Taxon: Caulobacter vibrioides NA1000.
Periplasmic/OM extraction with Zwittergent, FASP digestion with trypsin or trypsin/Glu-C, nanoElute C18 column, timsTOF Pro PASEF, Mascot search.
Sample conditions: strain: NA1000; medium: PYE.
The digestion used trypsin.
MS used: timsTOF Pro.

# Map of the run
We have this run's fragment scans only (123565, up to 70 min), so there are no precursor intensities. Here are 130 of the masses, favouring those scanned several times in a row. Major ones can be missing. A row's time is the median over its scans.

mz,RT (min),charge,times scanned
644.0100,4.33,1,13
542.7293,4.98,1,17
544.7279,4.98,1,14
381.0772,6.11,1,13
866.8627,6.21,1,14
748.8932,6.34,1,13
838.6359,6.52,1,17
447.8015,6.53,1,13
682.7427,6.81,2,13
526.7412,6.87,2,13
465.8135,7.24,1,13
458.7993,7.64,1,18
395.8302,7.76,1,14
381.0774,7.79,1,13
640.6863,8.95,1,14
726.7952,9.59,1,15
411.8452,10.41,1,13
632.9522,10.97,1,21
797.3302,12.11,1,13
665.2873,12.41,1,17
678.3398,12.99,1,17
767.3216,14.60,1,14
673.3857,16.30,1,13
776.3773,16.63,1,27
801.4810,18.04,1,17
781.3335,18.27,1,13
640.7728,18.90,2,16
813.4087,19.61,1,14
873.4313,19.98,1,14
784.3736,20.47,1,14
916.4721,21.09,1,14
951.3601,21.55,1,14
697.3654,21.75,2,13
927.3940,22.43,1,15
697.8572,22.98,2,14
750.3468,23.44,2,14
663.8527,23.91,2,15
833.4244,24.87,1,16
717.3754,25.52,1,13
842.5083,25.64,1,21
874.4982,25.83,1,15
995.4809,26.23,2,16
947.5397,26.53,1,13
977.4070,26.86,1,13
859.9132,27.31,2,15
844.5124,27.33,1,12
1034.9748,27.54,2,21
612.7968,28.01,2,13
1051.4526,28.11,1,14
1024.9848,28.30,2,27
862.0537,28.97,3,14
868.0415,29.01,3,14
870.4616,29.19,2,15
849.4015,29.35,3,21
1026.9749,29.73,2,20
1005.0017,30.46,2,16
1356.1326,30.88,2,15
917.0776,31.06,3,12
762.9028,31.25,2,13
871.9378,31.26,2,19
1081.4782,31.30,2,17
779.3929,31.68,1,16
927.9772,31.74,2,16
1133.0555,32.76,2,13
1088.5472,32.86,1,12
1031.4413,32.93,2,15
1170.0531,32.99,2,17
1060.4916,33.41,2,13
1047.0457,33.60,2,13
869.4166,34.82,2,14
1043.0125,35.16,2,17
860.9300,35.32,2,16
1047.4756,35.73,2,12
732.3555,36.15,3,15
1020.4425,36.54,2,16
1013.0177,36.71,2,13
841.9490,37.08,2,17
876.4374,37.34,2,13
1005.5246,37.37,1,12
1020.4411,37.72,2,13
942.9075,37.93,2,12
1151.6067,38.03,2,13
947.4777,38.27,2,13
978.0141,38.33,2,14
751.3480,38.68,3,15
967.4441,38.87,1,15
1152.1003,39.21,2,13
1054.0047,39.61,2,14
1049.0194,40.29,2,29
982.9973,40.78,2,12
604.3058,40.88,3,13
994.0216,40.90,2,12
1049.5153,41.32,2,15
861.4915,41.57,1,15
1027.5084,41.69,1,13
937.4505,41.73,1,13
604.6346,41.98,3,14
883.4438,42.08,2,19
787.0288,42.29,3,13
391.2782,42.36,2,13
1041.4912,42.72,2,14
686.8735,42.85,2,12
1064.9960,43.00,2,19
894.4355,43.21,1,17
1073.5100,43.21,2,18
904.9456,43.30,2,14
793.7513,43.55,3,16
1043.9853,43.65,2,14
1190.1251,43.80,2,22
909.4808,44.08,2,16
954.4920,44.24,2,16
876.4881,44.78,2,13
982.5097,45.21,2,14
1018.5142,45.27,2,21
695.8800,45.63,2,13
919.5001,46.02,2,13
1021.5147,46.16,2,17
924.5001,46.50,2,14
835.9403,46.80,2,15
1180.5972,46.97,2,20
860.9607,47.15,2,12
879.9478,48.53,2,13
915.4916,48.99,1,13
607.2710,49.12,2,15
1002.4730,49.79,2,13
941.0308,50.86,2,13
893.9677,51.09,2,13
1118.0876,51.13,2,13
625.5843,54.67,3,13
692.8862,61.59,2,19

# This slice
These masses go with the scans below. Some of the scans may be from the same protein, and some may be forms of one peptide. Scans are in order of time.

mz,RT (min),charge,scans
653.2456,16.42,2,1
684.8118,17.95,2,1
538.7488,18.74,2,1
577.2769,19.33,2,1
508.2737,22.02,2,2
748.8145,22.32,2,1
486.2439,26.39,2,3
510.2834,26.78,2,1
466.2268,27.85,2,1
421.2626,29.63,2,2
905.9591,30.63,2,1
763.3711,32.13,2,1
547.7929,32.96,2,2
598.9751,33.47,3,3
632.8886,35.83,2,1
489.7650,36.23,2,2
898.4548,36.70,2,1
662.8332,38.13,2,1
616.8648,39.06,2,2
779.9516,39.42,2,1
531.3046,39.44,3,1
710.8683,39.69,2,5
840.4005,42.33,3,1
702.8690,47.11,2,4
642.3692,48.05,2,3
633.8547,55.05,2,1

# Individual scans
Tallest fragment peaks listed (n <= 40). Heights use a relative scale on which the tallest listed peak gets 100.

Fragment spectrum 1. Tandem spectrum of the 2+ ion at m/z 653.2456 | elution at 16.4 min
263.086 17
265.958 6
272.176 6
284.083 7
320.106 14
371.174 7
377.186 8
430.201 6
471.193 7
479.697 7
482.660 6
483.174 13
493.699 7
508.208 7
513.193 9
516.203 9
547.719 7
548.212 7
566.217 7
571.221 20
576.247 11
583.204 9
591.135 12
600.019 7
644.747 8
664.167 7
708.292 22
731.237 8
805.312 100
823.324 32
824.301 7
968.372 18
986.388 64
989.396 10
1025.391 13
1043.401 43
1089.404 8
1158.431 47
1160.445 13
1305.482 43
Ion assignments: [(263.086, "y2"), (320.106, "y3"), (483.174, "y4"), (1089.404, "y9"), (430.201, "b4"), (708.292, "b6"), (823.324, "b7"), (986.388, "b8"), (493.699, "b8^2+"), (1043.401, "b9"), (1158.431, "b10"), (576.247, "b5-NH3"), (805.312, "b7-H2O"), (968.372, "b8-H2O"), (1025.391, "b9-H2O"), (513.193, "b9-H2O^2+"), (1305.482, "parent")]
Match: ESGRYDDYGDE, probability 0.99

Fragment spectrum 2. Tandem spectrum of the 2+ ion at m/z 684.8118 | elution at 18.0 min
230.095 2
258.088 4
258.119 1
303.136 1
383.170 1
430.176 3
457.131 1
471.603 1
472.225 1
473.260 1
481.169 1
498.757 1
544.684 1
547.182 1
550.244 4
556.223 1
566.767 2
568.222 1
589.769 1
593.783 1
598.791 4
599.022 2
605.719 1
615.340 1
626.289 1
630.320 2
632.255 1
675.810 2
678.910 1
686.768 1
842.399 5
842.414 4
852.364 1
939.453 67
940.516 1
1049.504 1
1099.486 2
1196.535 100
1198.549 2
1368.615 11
Ion assignments: [(630.320, "y6"), (842.399, "y8"), (939.453, "y9"), (1099.486, "y10"), (550.244, "y10^2+"), (1196.535, "y11"), (430.176, "b4"), (589.769, "y11-H2O^2+"), (675.810, "parent-H2O^2+"), (1368.615, "parent"), (230.095, "PC[+57.0215]-CO internal"), (258.088, "PC[+57.0215] internal")]
Match: TAPC[+57.0215]PPDASPAER, probability 0.90

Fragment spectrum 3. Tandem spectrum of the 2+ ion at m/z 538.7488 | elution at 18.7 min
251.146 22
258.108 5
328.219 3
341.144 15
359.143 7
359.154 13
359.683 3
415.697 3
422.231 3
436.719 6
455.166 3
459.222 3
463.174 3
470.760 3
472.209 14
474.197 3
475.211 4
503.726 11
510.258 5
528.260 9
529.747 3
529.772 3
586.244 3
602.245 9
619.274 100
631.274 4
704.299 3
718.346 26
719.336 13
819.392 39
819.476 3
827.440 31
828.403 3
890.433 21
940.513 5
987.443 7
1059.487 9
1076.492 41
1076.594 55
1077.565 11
Ion assignments: [(472.209, "y3"), (619.274, "y4"), (718.346, "y5"), (819.392, "y6"), (890.433, "y7"), (258.108, "b3"), (359.154, "b4"), (602.245, "y4-NH3"), (436.719, "y7-H2O^2+"), (987.443, "y8-H2O"), (341.144, "b4-H2O"), (529.747, "parent-H2O^2+"), (1076.492, "parent")]
Match: ADATVFC[+57.0215]HR, probability 0.99

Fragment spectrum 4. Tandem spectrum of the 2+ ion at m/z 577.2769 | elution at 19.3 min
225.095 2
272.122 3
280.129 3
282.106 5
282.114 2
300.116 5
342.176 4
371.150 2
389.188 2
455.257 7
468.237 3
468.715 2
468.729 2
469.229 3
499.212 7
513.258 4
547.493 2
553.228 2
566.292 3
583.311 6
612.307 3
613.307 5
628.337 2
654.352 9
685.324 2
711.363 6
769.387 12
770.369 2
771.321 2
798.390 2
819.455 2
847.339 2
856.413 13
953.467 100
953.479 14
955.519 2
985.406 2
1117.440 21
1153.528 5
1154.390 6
Ion assignments: [(342.176, "y3"), (455.257, "y4"), (583.311, "y5"), (654.352, "y6"), (769.387, "y7"), (856.413, "y8"), (953.467, "y9"), (225.095, "y2-H2O"), (566.292, "y5-NH3"), (468.237, "y9-H2O^2+"), (468.729, "y9-NH3^2+"), (280.129, "b3-H2O"), (553.228, "b6-H2O"), (282.106, "PSD-H2O internal"), (300.116, "PSD internal"), (499.212, "PSDAQ internal")]
Match: EAPSDAQIVSH, probability 0.99

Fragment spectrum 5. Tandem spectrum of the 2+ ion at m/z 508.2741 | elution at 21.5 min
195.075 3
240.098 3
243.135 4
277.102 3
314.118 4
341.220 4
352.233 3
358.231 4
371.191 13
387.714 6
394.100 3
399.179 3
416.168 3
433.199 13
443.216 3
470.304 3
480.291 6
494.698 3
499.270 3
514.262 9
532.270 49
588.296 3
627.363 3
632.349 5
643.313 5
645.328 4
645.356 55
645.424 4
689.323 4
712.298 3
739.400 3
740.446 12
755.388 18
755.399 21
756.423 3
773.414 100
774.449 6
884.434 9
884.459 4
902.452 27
Ion assignments: [(277.102, "y2"), (433.199, "y3"), (532.270, "y4"), (645.356, "y5"), (773.414, "y6"), (902.452, "y7"), (243.135, "b2"), (371.191, "b3"), (514.262, "y4-H2O"), (755.399, "y6-H2O"), (443.216, "y7-NH3^2+"), (499.270, "parent-H2O^2+")]
Match: IEQIVREE, probability 0.99

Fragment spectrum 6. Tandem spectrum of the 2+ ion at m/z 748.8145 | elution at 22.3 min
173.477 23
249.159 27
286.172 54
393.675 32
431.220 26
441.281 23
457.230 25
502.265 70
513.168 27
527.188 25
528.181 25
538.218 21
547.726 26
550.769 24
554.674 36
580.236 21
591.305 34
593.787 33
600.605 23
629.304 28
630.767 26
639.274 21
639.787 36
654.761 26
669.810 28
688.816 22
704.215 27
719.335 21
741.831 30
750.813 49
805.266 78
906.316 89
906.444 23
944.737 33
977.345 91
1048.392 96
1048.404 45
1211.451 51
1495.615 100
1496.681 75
Ion assignments: [(805.266, "y6"), (906.316, "y7"), (977.345, "y8"), (1048.392, "y9"), (1211.451, "y10"), (286.172, "b3"), (591.305, "b6"), (502.265, "b5-H2O")]
Match: TALYAATEEM[+15.9949]HDE, probability 0.85 / another sequence or form, probability 0.15

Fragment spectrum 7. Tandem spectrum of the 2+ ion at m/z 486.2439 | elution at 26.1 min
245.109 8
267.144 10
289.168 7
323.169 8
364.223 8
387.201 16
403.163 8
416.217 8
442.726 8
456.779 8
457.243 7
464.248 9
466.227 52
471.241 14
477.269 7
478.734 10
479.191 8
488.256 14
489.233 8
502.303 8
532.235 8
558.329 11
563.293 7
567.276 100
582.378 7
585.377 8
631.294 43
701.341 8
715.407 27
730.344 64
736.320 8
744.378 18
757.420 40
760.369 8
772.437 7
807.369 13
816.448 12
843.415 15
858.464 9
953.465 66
Ion assignments: [(466.227, "y4"), (567.276, "y5"), (730.344, "y6"), (843.415, "y7"), (245.109, "y2-NH3"), (387.201, "b3-H2O"), (488.256, "b4-H2O"), (489.233, "b4-NH3"), (807.369, "b7-H2O")]
Match: QLYTFGDK, probability 0.99

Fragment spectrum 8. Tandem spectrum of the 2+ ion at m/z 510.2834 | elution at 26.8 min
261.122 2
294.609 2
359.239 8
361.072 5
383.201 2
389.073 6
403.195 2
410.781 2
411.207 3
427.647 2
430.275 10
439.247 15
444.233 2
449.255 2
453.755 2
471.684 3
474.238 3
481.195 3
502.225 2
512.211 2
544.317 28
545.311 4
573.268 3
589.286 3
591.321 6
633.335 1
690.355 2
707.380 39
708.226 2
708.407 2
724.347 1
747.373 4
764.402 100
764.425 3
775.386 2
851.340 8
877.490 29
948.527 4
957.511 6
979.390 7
Ion assignments: [(359.239, "y3"), (430.275, "y4"), (544.317, "y5"), (707.380, "y6"), (764.402, "y7"), (877.490, "y8"), (439.247, "y8^2+"), (948.527, "y9"), (690.355, "y6-NH3"), (747.373, "y7-NH3"), (573.268, "b6-NH3")]
Match: AALGYNALAR, probability 0.99

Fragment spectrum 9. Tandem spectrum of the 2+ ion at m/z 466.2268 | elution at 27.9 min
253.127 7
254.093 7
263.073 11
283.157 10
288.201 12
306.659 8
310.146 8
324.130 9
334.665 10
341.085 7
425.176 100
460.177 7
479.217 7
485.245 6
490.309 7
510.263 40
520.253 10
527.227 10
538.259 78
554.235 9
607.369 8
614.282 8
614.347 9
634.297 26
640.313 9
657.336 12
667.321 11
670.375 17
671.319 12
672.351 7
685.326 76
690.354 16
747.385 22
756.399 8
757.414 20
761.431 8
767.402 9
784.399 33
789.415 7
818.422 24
Ion assignments: [(310.146, "b3"), (425.176, "b4"), (538.259, "b5"), (685.326, "b6"), (784.399, "b7"), (520.253, "b5-H2O"), (667.321, "b6-H2O"), (510.263, "a5"), (657.336, "a6"), (756.399, "a7"), (324.130, "AHD internal")]
Match: TAHDIFVE, probability 0.95

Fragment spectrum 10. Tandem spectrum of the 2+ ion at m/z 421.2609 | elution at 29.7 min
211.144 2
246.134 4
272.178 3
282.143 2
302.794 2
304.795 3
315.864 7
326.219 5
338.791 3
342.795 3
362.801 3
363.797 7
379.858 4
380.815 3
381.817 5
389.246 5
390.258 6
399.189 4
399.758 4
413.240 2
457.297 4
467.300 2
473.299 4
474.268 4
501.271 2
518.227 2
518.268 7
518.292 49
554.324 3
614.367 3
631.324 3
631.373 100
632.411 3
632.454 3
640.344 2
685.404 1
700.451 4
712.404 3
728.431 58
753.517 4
Ion assignments: [(389.246, "y3"), (518.292, "y4"), (631.373, "y5"), (728.431, "y6"), (211.144, "b2"), (554.324, "b5"), (501.271, "y4-NH3")]
Match: LPLETLR, probability 0.85 / LPIETLR, probability 0.15
The I/L forms fit the peaks equally well.

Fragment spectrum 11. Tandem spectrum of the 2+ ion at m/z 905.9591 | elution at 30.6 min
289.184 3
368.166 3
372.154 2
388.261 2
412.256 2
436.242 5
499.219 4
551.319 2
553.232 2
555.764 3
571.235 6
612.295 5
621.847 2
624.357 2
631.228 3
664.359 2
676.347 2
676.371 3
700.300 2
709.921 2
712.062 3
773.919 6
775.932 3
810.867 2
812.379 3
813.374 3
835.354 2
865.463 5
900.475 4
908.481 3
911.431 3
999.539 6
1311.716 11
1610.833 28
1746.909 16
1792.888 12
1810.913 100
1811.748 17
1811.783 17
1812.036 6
Compared with scan 4, the neutral mass is about 657.36 Da heavier. Moved by the same mass: that scan's y3 to 999.539 (y8 here), y6 to 1311.716 (y11 here), y9 to 1610.833 (y14 here).
Ion assignments: [(676.371, "y5"), (900.475, "y7"), (999.539, "y8"), (1311.716, "y11"), (1610.833, "y14"), (571.235, "b6"), (812.379, "b8"), (911.431, "b9"), (553.232, "b6-H2O"), (1810.913, "parent"), (412.256, "AQIV internal"), (612.295, "PSDAQI internal")]
Match: EAPSDAQIVSHQLM[+15.9949]LR, probability 0.90

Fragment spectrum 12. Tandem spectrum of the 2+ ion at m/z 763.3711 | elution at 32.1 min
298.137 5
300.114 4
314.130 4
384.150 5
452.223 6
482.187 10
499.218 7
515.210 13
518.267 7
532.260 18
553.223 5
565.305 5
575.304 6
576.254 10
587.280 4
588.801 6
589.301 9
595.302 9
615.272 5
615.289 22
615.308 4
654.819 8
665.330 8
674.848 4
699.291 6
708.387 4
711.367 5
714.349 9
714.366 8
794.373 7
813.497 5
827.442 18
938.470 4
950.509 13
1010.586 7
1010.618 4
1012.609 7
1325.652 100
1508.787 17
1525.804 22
Compared with scan 4, the neutral mass is about 372.19 Da heavier. Moved by the same mass: scan 4's y3 to 714.366 (y6 here), y4 to 827.442 (y7 here), y9 to 1325.652 (y12 here).
Ion assignments: [(615.289, "y5"), (714.366, "y6"), (827.442, "y7"), (1325.652, "y12"), (298.137, "b3"), (699.291, "b7"), (938.470, "y8-NH3"), (654.819, "y12-NH3^2+"), (482.187, "b5-H2O"), (553.223, "b6-H2O"), (794.373, "b8-H2O"), (452.223, "VSHQ internal")]
Match: EAPSDAQIVSHQLM, probability 0.90

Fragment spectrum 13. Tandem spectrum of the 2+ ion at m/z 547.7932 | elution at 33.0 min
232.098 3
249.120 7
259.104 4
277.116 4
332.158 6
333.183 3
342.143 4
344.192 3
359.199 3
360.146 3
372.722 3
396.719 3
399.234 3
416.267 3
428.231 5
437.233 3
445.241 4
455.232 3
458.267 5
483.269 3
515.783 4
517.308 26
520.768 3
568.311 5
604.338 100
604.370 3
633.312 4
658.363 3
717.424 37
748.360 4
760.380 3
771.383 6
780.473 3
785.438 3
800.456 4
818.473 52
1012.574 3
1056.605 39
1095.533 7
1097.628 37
Ion assignments: [(416.267, "y3"), (517.308, "y4"), (604.338, "y5"), (717.424, "y6"), (818.473, "y7"), (483.269, "y8^2+"), (277.116, "b2"), (399.234, "y3-NH3"), (800.456, "y7-H2O"), (259.104, "b2-H2O"), (249.120, "a2")]
Match: EFTLSTLQR, probability 0.99

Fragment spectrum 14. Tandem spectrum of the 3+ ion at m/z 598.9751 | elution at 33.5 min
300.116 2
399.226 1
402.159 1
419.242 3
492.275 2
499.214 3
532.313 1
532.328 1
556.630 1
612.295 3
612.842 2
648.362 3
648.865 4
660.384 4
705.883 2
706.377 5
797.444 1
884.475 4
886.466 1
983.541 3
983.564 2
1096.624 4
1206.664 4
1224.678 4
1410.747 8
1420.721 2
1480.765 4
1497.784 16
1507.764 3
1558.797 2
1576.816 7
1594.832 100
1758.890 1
Against scan 11, this peptide measures about 16.00 Da lighter. Moved by the same mass: scan 11's y5 to 660.384, y7 to 884.475, y8 to 983.541, y14 to 1594.832.
Ion assignments: [(419.242, "y3"), (532.328, "y4"), (660.384, "y5"), (797.444, "y6"), (399.226, "y6^2+"), (884.475, "y7"), (983.541, "y8"), (492.275, "y8^2+"), (1096.624, "y9"), (1224.678, "y10"), (612.842, "y10^2+"), (648.362, "y11^2+"), (1410.747, "y12"), (705.883, "y12^2+"), (1497.784, "y13"), (1594.832, "y14"), (1206.664, "y10-H2O"), (1480.765, "y13-NH3"), (1576.816, "y14-H2O"), (300.116, "PSD internal"), (402.159, "SDAQ internal"), (499.214, "PSDAQ internal"), (612.295, "PSDAQI internal"), (648.865, "y11^2+ M+1")]
Match: EAPSDAQIVSHQLMLR, probability 0.99

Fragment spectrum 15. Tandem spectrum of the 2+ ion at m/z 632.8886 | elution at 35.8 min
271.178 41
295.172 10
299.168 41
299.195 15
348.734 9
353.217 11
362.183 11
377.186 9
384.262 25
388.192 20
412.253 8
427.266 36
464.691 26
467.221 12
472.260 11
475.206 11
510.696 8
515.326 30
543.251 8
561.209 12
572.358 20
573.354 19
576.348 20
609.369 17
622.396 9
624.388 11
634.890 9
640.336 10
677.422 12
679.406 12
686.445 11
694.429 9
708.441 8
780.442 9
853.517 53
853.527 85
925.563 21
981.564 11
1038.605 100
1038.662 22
Ion assignments: [(515.326, "y5"), (572.358, "y6"), (853.527, "y9"), (427.266, "y9^2+"), (1038.605, "y12"), (576.348, "y13^2+"), (412.253, "b5"), (384.262, "a5"), (624.388, "parent-NH3^2+"), (353.217, "APAL internal")]
Match: IIGGAPALGAAVVR, probability 0.90

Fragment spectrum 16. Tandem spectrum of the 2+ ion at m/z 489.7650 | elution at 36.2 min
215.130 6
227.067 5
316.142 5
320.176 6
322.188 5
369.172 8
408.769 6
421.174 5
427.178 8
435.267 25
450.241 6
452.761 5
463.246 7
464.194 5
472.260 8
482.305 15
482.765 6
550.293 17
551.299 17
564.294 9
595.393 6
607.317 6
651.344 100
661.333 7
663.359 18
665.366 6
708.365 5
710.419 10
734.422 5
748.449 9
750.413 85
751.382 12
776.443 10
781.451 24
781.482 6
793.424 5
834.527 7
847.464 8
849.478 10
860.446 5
Ion assignments: [(322.188, "y2"), (435.267, "y3"), (550.293, "y4"), (651.344, "y5"), (750.413, "y6"), (849.478, "y7")]
Match: EVVTDIFR, probability 0.99

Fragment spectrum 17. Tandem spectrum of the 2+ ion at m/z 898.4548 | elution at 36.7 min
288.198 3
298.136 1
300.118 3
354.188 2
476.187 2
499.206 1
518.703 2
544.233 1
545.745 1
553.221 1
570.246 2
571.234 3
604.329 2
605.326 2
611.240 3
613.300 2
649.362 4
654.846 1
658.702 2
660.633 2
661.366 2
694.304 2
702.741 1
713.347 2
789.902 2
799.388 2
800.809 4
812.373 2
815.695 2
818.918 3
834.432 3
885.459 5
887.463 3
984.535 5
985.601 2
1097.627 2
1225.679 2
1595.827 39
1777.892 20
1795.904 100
Compared with scan 14, the neutral mass is about 0.99 Da heavier. Moved by the same mass: scan 14's y5 to 661.366, y7 to 885.459, y8 to 984.535, y9 to 1097.627, y10 to 1225.679.
Ion assignments: [(288.198, "y2"), (661.366, "y5"), (885.459, "y7"), (984.535, "y8"), (1097.627, "y9"), (1225.679, "y10"), (1595.827, "y14"), (298.136, "b3"), (571.234, "b6"), (812.373, "b8"), (604.329, "y10-H2O^2+"), (789.902, "y14-NH3^2+"), (553.221, "b6-H2O"), (1795.904, "parent"), (300.118, "PSD internal")]
Match: EAPSDAQIVSHQ[+0.9840]LMLR, probability 0.90

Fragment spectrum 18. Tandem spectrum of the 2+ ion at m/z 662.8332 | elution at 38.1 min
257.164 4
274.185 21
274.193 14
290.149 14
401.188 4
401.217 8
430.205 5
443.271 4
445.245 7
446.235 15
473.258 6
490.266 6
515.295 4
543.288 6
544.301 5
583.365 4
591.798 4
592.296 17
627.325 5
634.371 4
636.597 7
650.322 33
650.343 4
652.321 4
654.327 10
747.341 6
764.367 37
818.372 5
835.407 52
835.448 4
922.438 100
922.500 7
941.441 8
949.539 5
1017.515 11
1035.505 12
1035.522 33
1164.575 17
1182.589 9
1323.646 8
Ion assignments: [(274.185, "y2"), (446.235, "y4"), (650.322, "y6"), (764.367, "y7"), (835.407, "y8"), (922.438, "y9"), (1035.522, "y10"), (1182.589, "y11"), (591.798, "y11^2+"), (290.149, "b3"), (490.266, "b5"), (257.164, "y2-NH3"), (747.341, "y7-NH3"), (818.372, "y8-NH3"), (1017.515, "y10-H2O"), (1164.575, "y11-H2O"), (543.288, "b6-H2O"), (654.327, "parent-NH3^2+")]
Match: AAFLSANGFGDVR, probability 0.99

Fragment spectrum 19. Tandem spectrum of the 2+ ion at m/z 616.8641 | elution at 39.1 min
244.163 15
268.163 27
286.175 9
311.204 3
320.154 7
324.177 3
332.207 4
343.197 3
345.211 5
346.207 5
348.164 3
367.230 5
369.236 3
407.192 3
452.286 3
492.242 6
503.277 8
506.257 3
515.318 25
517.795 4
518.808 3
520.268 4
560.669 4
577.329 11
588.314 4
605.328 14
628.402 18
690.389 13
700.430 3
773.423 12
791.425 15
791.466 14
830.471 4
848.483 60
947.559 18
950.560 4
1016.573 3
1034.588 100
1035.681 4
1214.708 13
Ion assignments: [(244.163, "y2"), (345.211, "y3"), (515.318, "y5"), (628.402, "y6"), (791.466, "y7"), (848.483, "y8"), (947.559, "y9"), (1034.588, "y10"), (517.795, "y10^2+"), (286.175, "b3"), (605.328, "b6"), (830.471, "y8-H2O"), (1016.573, "y10-H2O"), (268.163, "b3-H2O"), (367.230, "b4-H2O"), (577.329, "a6"), (343.197, "VSVG internal"), (407.192, "SVGY internal")]
Match: VVSVGYLGLTPK, probability 0.99

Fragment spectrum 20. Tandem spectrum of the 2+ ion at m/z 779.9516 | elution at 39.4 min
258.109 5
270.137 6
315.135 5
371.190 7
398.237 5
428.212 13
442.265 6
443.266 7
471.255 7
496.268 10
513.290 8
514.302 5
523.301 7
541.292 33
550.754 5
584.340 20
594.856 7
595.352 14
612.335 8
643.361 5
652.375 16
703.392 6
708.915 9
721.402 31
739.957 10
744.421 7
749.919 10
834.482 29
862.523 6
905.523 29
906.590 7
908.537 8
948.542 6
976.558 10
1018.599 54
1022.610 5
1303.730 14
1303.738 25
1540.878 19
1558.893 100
Ion assignments: [(442.265, "y4"), (584.340, "y6"), (721.402, "y7"), (834.482, "y8"), (905.523, "y9"), (1018.599, "y10"), (594.856, "y12^2+"), (1303.738, "y13"), (652.375, "y13^2+"), (708.915, "y14^2+"), (744.421, "y15^2+"), (371.190, "b4"), (428.212, "b5"), (541.292, "b6"), (496.268, "y5-NH3"), (703.392, "y7-H2O"), (643.361, "y13-H2O^2+"), (1558.893, "parent")]
Match: AAIDGLLAIHAAPTPK, probability 0.99

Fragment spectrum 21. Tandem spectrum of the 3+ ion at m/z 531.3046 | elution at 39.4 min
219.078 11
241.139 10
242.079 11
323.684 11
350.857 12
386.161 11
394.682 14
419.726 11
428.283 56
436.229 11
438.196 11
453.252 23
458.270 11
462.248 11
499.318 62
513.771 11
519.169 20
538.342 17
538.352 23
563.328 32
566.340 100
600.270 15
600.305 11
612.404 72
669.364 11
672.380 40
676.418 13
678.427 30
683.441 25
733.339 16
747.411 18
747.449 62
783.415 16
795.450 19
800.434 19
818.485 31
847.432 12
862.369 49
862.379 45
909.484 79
Ion assignments: [(428.283, "y4"), (499.318, "y5"), (612.404, "y6"), (683.441, "y7"), (453.252, "b5"), (566.340, "b6"), (909.484, "b9"), (436.229, "b5-NH3"), (538.342, "a6")]
Match: AGRPALLDDAIAPALK, probability 0.90

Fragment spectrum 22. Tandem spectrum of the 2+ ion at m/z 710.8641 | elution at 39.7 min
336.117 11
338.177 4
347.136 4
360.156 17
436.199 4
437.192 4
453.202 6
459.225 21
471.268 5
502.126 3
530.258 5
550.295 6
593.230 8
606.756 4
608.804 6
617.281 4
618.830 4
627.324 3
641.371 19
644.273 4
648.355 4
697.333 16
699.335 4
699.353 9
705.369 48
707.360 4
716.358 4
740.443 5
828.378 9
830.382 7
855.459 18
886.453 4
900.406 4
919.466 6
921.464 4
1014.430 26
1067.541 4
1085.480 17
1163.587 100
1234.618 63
Ion assignments: [(436.199, "y3"), (648.355, "y5"), (705.369, "y6"), (919.466, "y8"), (1163.587, "y10"), (1234.618, "y11"), (617.281, "b6"), (716.358, "b7"), (886.453, "b9"), (471.268, "y4-CH4SO"), (641.371, "y6-CH4SO"), (740.443, "y7-CH4SO"), (608.804, "y11-H2O^2+"), (360.156, "PFD internal"), (459.225, "PFDV internal")]
Match: SVAPFDVGIVNM[+15.9949]R, probability 0.99

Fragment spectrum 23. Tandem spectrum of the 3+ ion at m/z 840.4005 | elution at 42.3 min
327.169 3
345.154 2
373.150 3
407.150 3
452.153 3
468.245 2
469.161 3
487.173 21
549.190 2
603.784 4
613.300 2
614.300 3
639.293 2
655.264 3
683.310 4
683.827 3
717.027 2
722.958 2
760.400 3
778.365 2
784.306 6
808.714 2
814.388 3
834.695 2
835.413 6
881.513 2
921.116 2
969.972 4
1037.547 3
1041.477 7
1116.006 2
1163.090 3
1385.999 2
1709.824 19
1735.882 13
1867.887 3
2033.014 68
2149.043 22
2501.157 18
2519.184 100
Ion assignments: [(1041.477, "y9"), (613.300, "y11^2+"), (1735.882, "y17"), (2033.014, "y20"), (487.173, "b5"), (655.264, "b7"), (784.306, "b8"), (683.827, "y13-NH3^2+"), (469.161, "b5-H2O"), (2519.184, "parent")]
Match: ADGQDPAEPAALSAALGEPMISDHR, probability 0.60 / another sequence or form, probability 0.40

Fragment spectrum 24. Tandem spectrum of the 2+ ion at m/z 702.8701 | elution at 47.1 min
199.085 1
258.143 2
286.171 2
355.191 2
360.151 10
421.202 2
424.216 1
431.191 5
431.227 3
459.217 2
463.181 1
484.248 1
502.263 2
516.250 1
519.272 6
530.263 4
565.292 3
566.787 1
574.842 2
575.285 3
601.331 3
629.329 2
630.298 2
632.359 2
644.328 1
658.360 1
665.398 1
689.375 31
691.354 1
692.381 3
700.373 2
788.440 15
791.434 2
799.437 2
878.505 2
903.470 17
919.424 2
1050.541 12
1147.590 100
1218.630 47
Compared with scan 22, the neutral mass is about 15.99 Da lighter. Moved by the same mass: that scan's y5 to 632.359, y6 to 689.375, y8 to 903.470, y10 to 1147.590, y11 to 1218.630.
Ion assignments: [(519.272, "y4"), (632.359, "y5"), (689.375, "y6"), (788.440, "y7"), (903.470, "y8"), (1050.541, "y9"), (1147.590, "y10"), (1218.630, "y11"), (258.143, "b3"), (355.191, "b4"), (502.263, "b5"), (565.292, "y10-H2O^2+"), (484.248, "b5-H2O"), (431.191, "APFD internal"), (629.329, "PFDVGI internal")]
Match: SVAPFDVGIVNMR, probability 0.99

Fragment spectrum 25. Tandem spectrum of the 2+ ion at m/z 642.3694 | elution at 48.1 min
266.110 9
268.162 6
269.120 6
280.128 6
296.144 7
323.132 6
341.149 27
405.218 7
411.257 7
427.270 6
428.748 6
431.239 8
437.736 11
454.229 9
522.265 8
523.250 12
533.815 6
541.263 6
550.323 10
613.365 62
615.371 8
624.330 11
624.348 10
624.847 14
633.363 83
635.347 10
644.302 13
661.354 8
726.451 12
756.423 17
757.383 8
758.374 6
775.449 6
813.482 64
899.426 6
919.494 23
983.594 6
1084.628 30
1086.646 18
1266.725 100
Ion assignments: [(613.365, "y5"), (726.451, "y6"), (813.482, "y7"), (983.594, "y9"), (1084.628, "y10"), (533.815, "y10-H2O^2+"), (341.149, "b4-NH3"), (454.229, "b5-NH3"), (541.263, "b6-NH3"), (633.363, "parent-H2O^2+"), (411.257, "LSLP internal")]
Match: QATGLSLPLLRD, probability 0.90

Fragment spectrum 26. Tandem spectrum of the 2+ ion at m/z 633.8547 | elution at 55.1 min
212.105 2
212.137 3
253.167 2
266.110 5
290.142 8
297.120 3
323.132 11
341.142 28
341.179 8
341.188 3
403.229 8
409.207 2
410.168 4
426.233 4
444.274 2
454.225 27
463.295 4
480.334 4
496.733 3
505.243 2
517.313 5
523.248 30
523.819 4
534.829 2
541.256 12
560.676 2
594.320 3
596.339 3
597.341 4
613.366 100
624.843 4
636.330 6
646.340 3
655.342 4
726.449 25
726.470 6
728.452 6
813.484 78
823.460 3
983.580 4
Relative to scan 25, this peptide measures about 17.03 Da lighter. Recurring here: scan 25's y5, y6, y7 and y9.
Ion assignments: [(290.142, "y2"), (403.229, "y3"), (613.366, "y5"), (726.449, "y6"), (813.484, "y7"), (983.580, "y9"), (341.142, "b4"), (454.225, "b5"), (541.256, "b6"), (596.339, "y5-NH3"), (266.110, "b3-H2O"), (323.132, "b4-H2O"), (523.248, "b6-H2O"), (636.330, "b7-H2O"), (426.233, "a5"), (624.843, "parent-H2O^2+")]
Match: [-17.0265]-QATGLSLPLLRD, probability 0.99

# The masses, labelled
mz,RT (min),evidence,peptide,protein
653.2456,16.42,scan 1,ESGRYDDYGDE,proS
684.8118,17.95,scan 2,TAPC[+57.0215]PPDASPAER,amgK
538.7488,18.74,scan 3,ADATVFC[+57.0215]HR,amgK
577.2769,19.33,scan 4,EAPSDAQIVSH,proS
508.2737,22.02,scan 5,IEQIVREE,proS
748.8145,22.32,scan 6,TALYAATEEM[+15.9949]HDE,proS
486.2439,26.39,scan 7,QLYTFGDK,NrtR DNA-binding winged helix domain-containing protein (A0A0H3C851)
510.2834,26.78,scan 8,AALGYNALAR,amgK
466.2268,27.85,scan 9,TAHDIFVE,amgK
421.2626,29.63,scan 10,LPLETLR,N-formylglutamate deformylase (A0A0H3C4L3)
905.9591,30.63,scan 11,EAPSDAQIVSHQLM[+15.9949]LR,proS
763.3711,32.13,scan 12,EAPSDAQIVSHQLM,proS
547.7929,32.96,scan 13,EFTLSTLQR,NrtR DNA-binding winged helix domain-containing protein (A0A0H3C851)
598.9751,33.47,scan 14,EAPSDAQIVSHQLMLR,proS
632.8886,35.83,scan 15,IIGGAPALGAAVVR,N-formylglutamate deformylase (A0A0H3C4L3)
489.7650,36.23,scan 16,EVVTDIFR,proS
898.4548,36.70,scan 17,EAPSDAQIVSHQ[+0.9840]LMLR,proS
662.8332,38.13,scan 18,AAFLSANGFGDVR,amgK
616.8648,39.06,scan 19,VVSVGYLGLTPK,NrtR DNA-binding winged helix domain-containing protein (A0A0H3C851)
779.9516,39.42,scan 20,AAIDGLLAIHAAPTPK,amgK
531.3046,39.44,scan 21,AGRPALLDDAIAPALK,NrtR DNA-binding winged helix domain-containing protein (A0A0H3C851)
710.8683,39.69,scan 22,SVAPFDVGIVNM[+15.9949]R,proS
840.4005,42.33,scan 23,ADGQDPAEPAALSAALGEPMISDHR (uncertain),"NrtR DNA-binding winged helix domain-containing protein (A0A0H3C851), if the peptide is right"
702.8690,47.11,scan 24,SVAPFDVGIVNMR,proS
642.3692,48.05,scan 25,QATGLSLPLLRD,NrtR DNA-binding winged helix domain-containing protein (A0A0H3C851)
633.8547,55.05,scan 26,[-17.0265]-QATGLSLPLLRD,NrtR DNA-binding winged helix domain-containing protein (A0A0H3C851)

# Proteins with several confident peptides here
- Scans 1, 4, 5, 6, 11, 12, 14, 16, 17, 22 and 24: 8 peptides of Proline--tRNA ligase (proS, B8GWT1). These scans cover residues 13-28, 53-60, 82-92, 112-119, 252-264 and 342-354 of its 443 residues.
- Scans 2, 3, 8, 9, 18 and 20: 6 peptides of N-acetylmuramate/N-acetylglucosamine kinase (amgK, Q9A2M2). These scans cover residues 12-24, 58-80, 142-157, 178-185 and 216-224 of its 363 residues.
- Scans 7, 13, 19, 21, 25 and 26: 5 peptides of NrtR DNA-binding winged helix domain-containing protein (CCNA_01517, A0A0H3C851). These scans cover residues 92-99, 115-126, 151-166, 269-277 and 331-342 of its 342 residues. Scan 23 may belong here too.
- Scans 10 and 15: 2 peptides of N-formylglutamate deformylase (CCNA_00780, A0A0H3C4L3). These scans cover residues 62-68 and 78-91 of its 308 residues.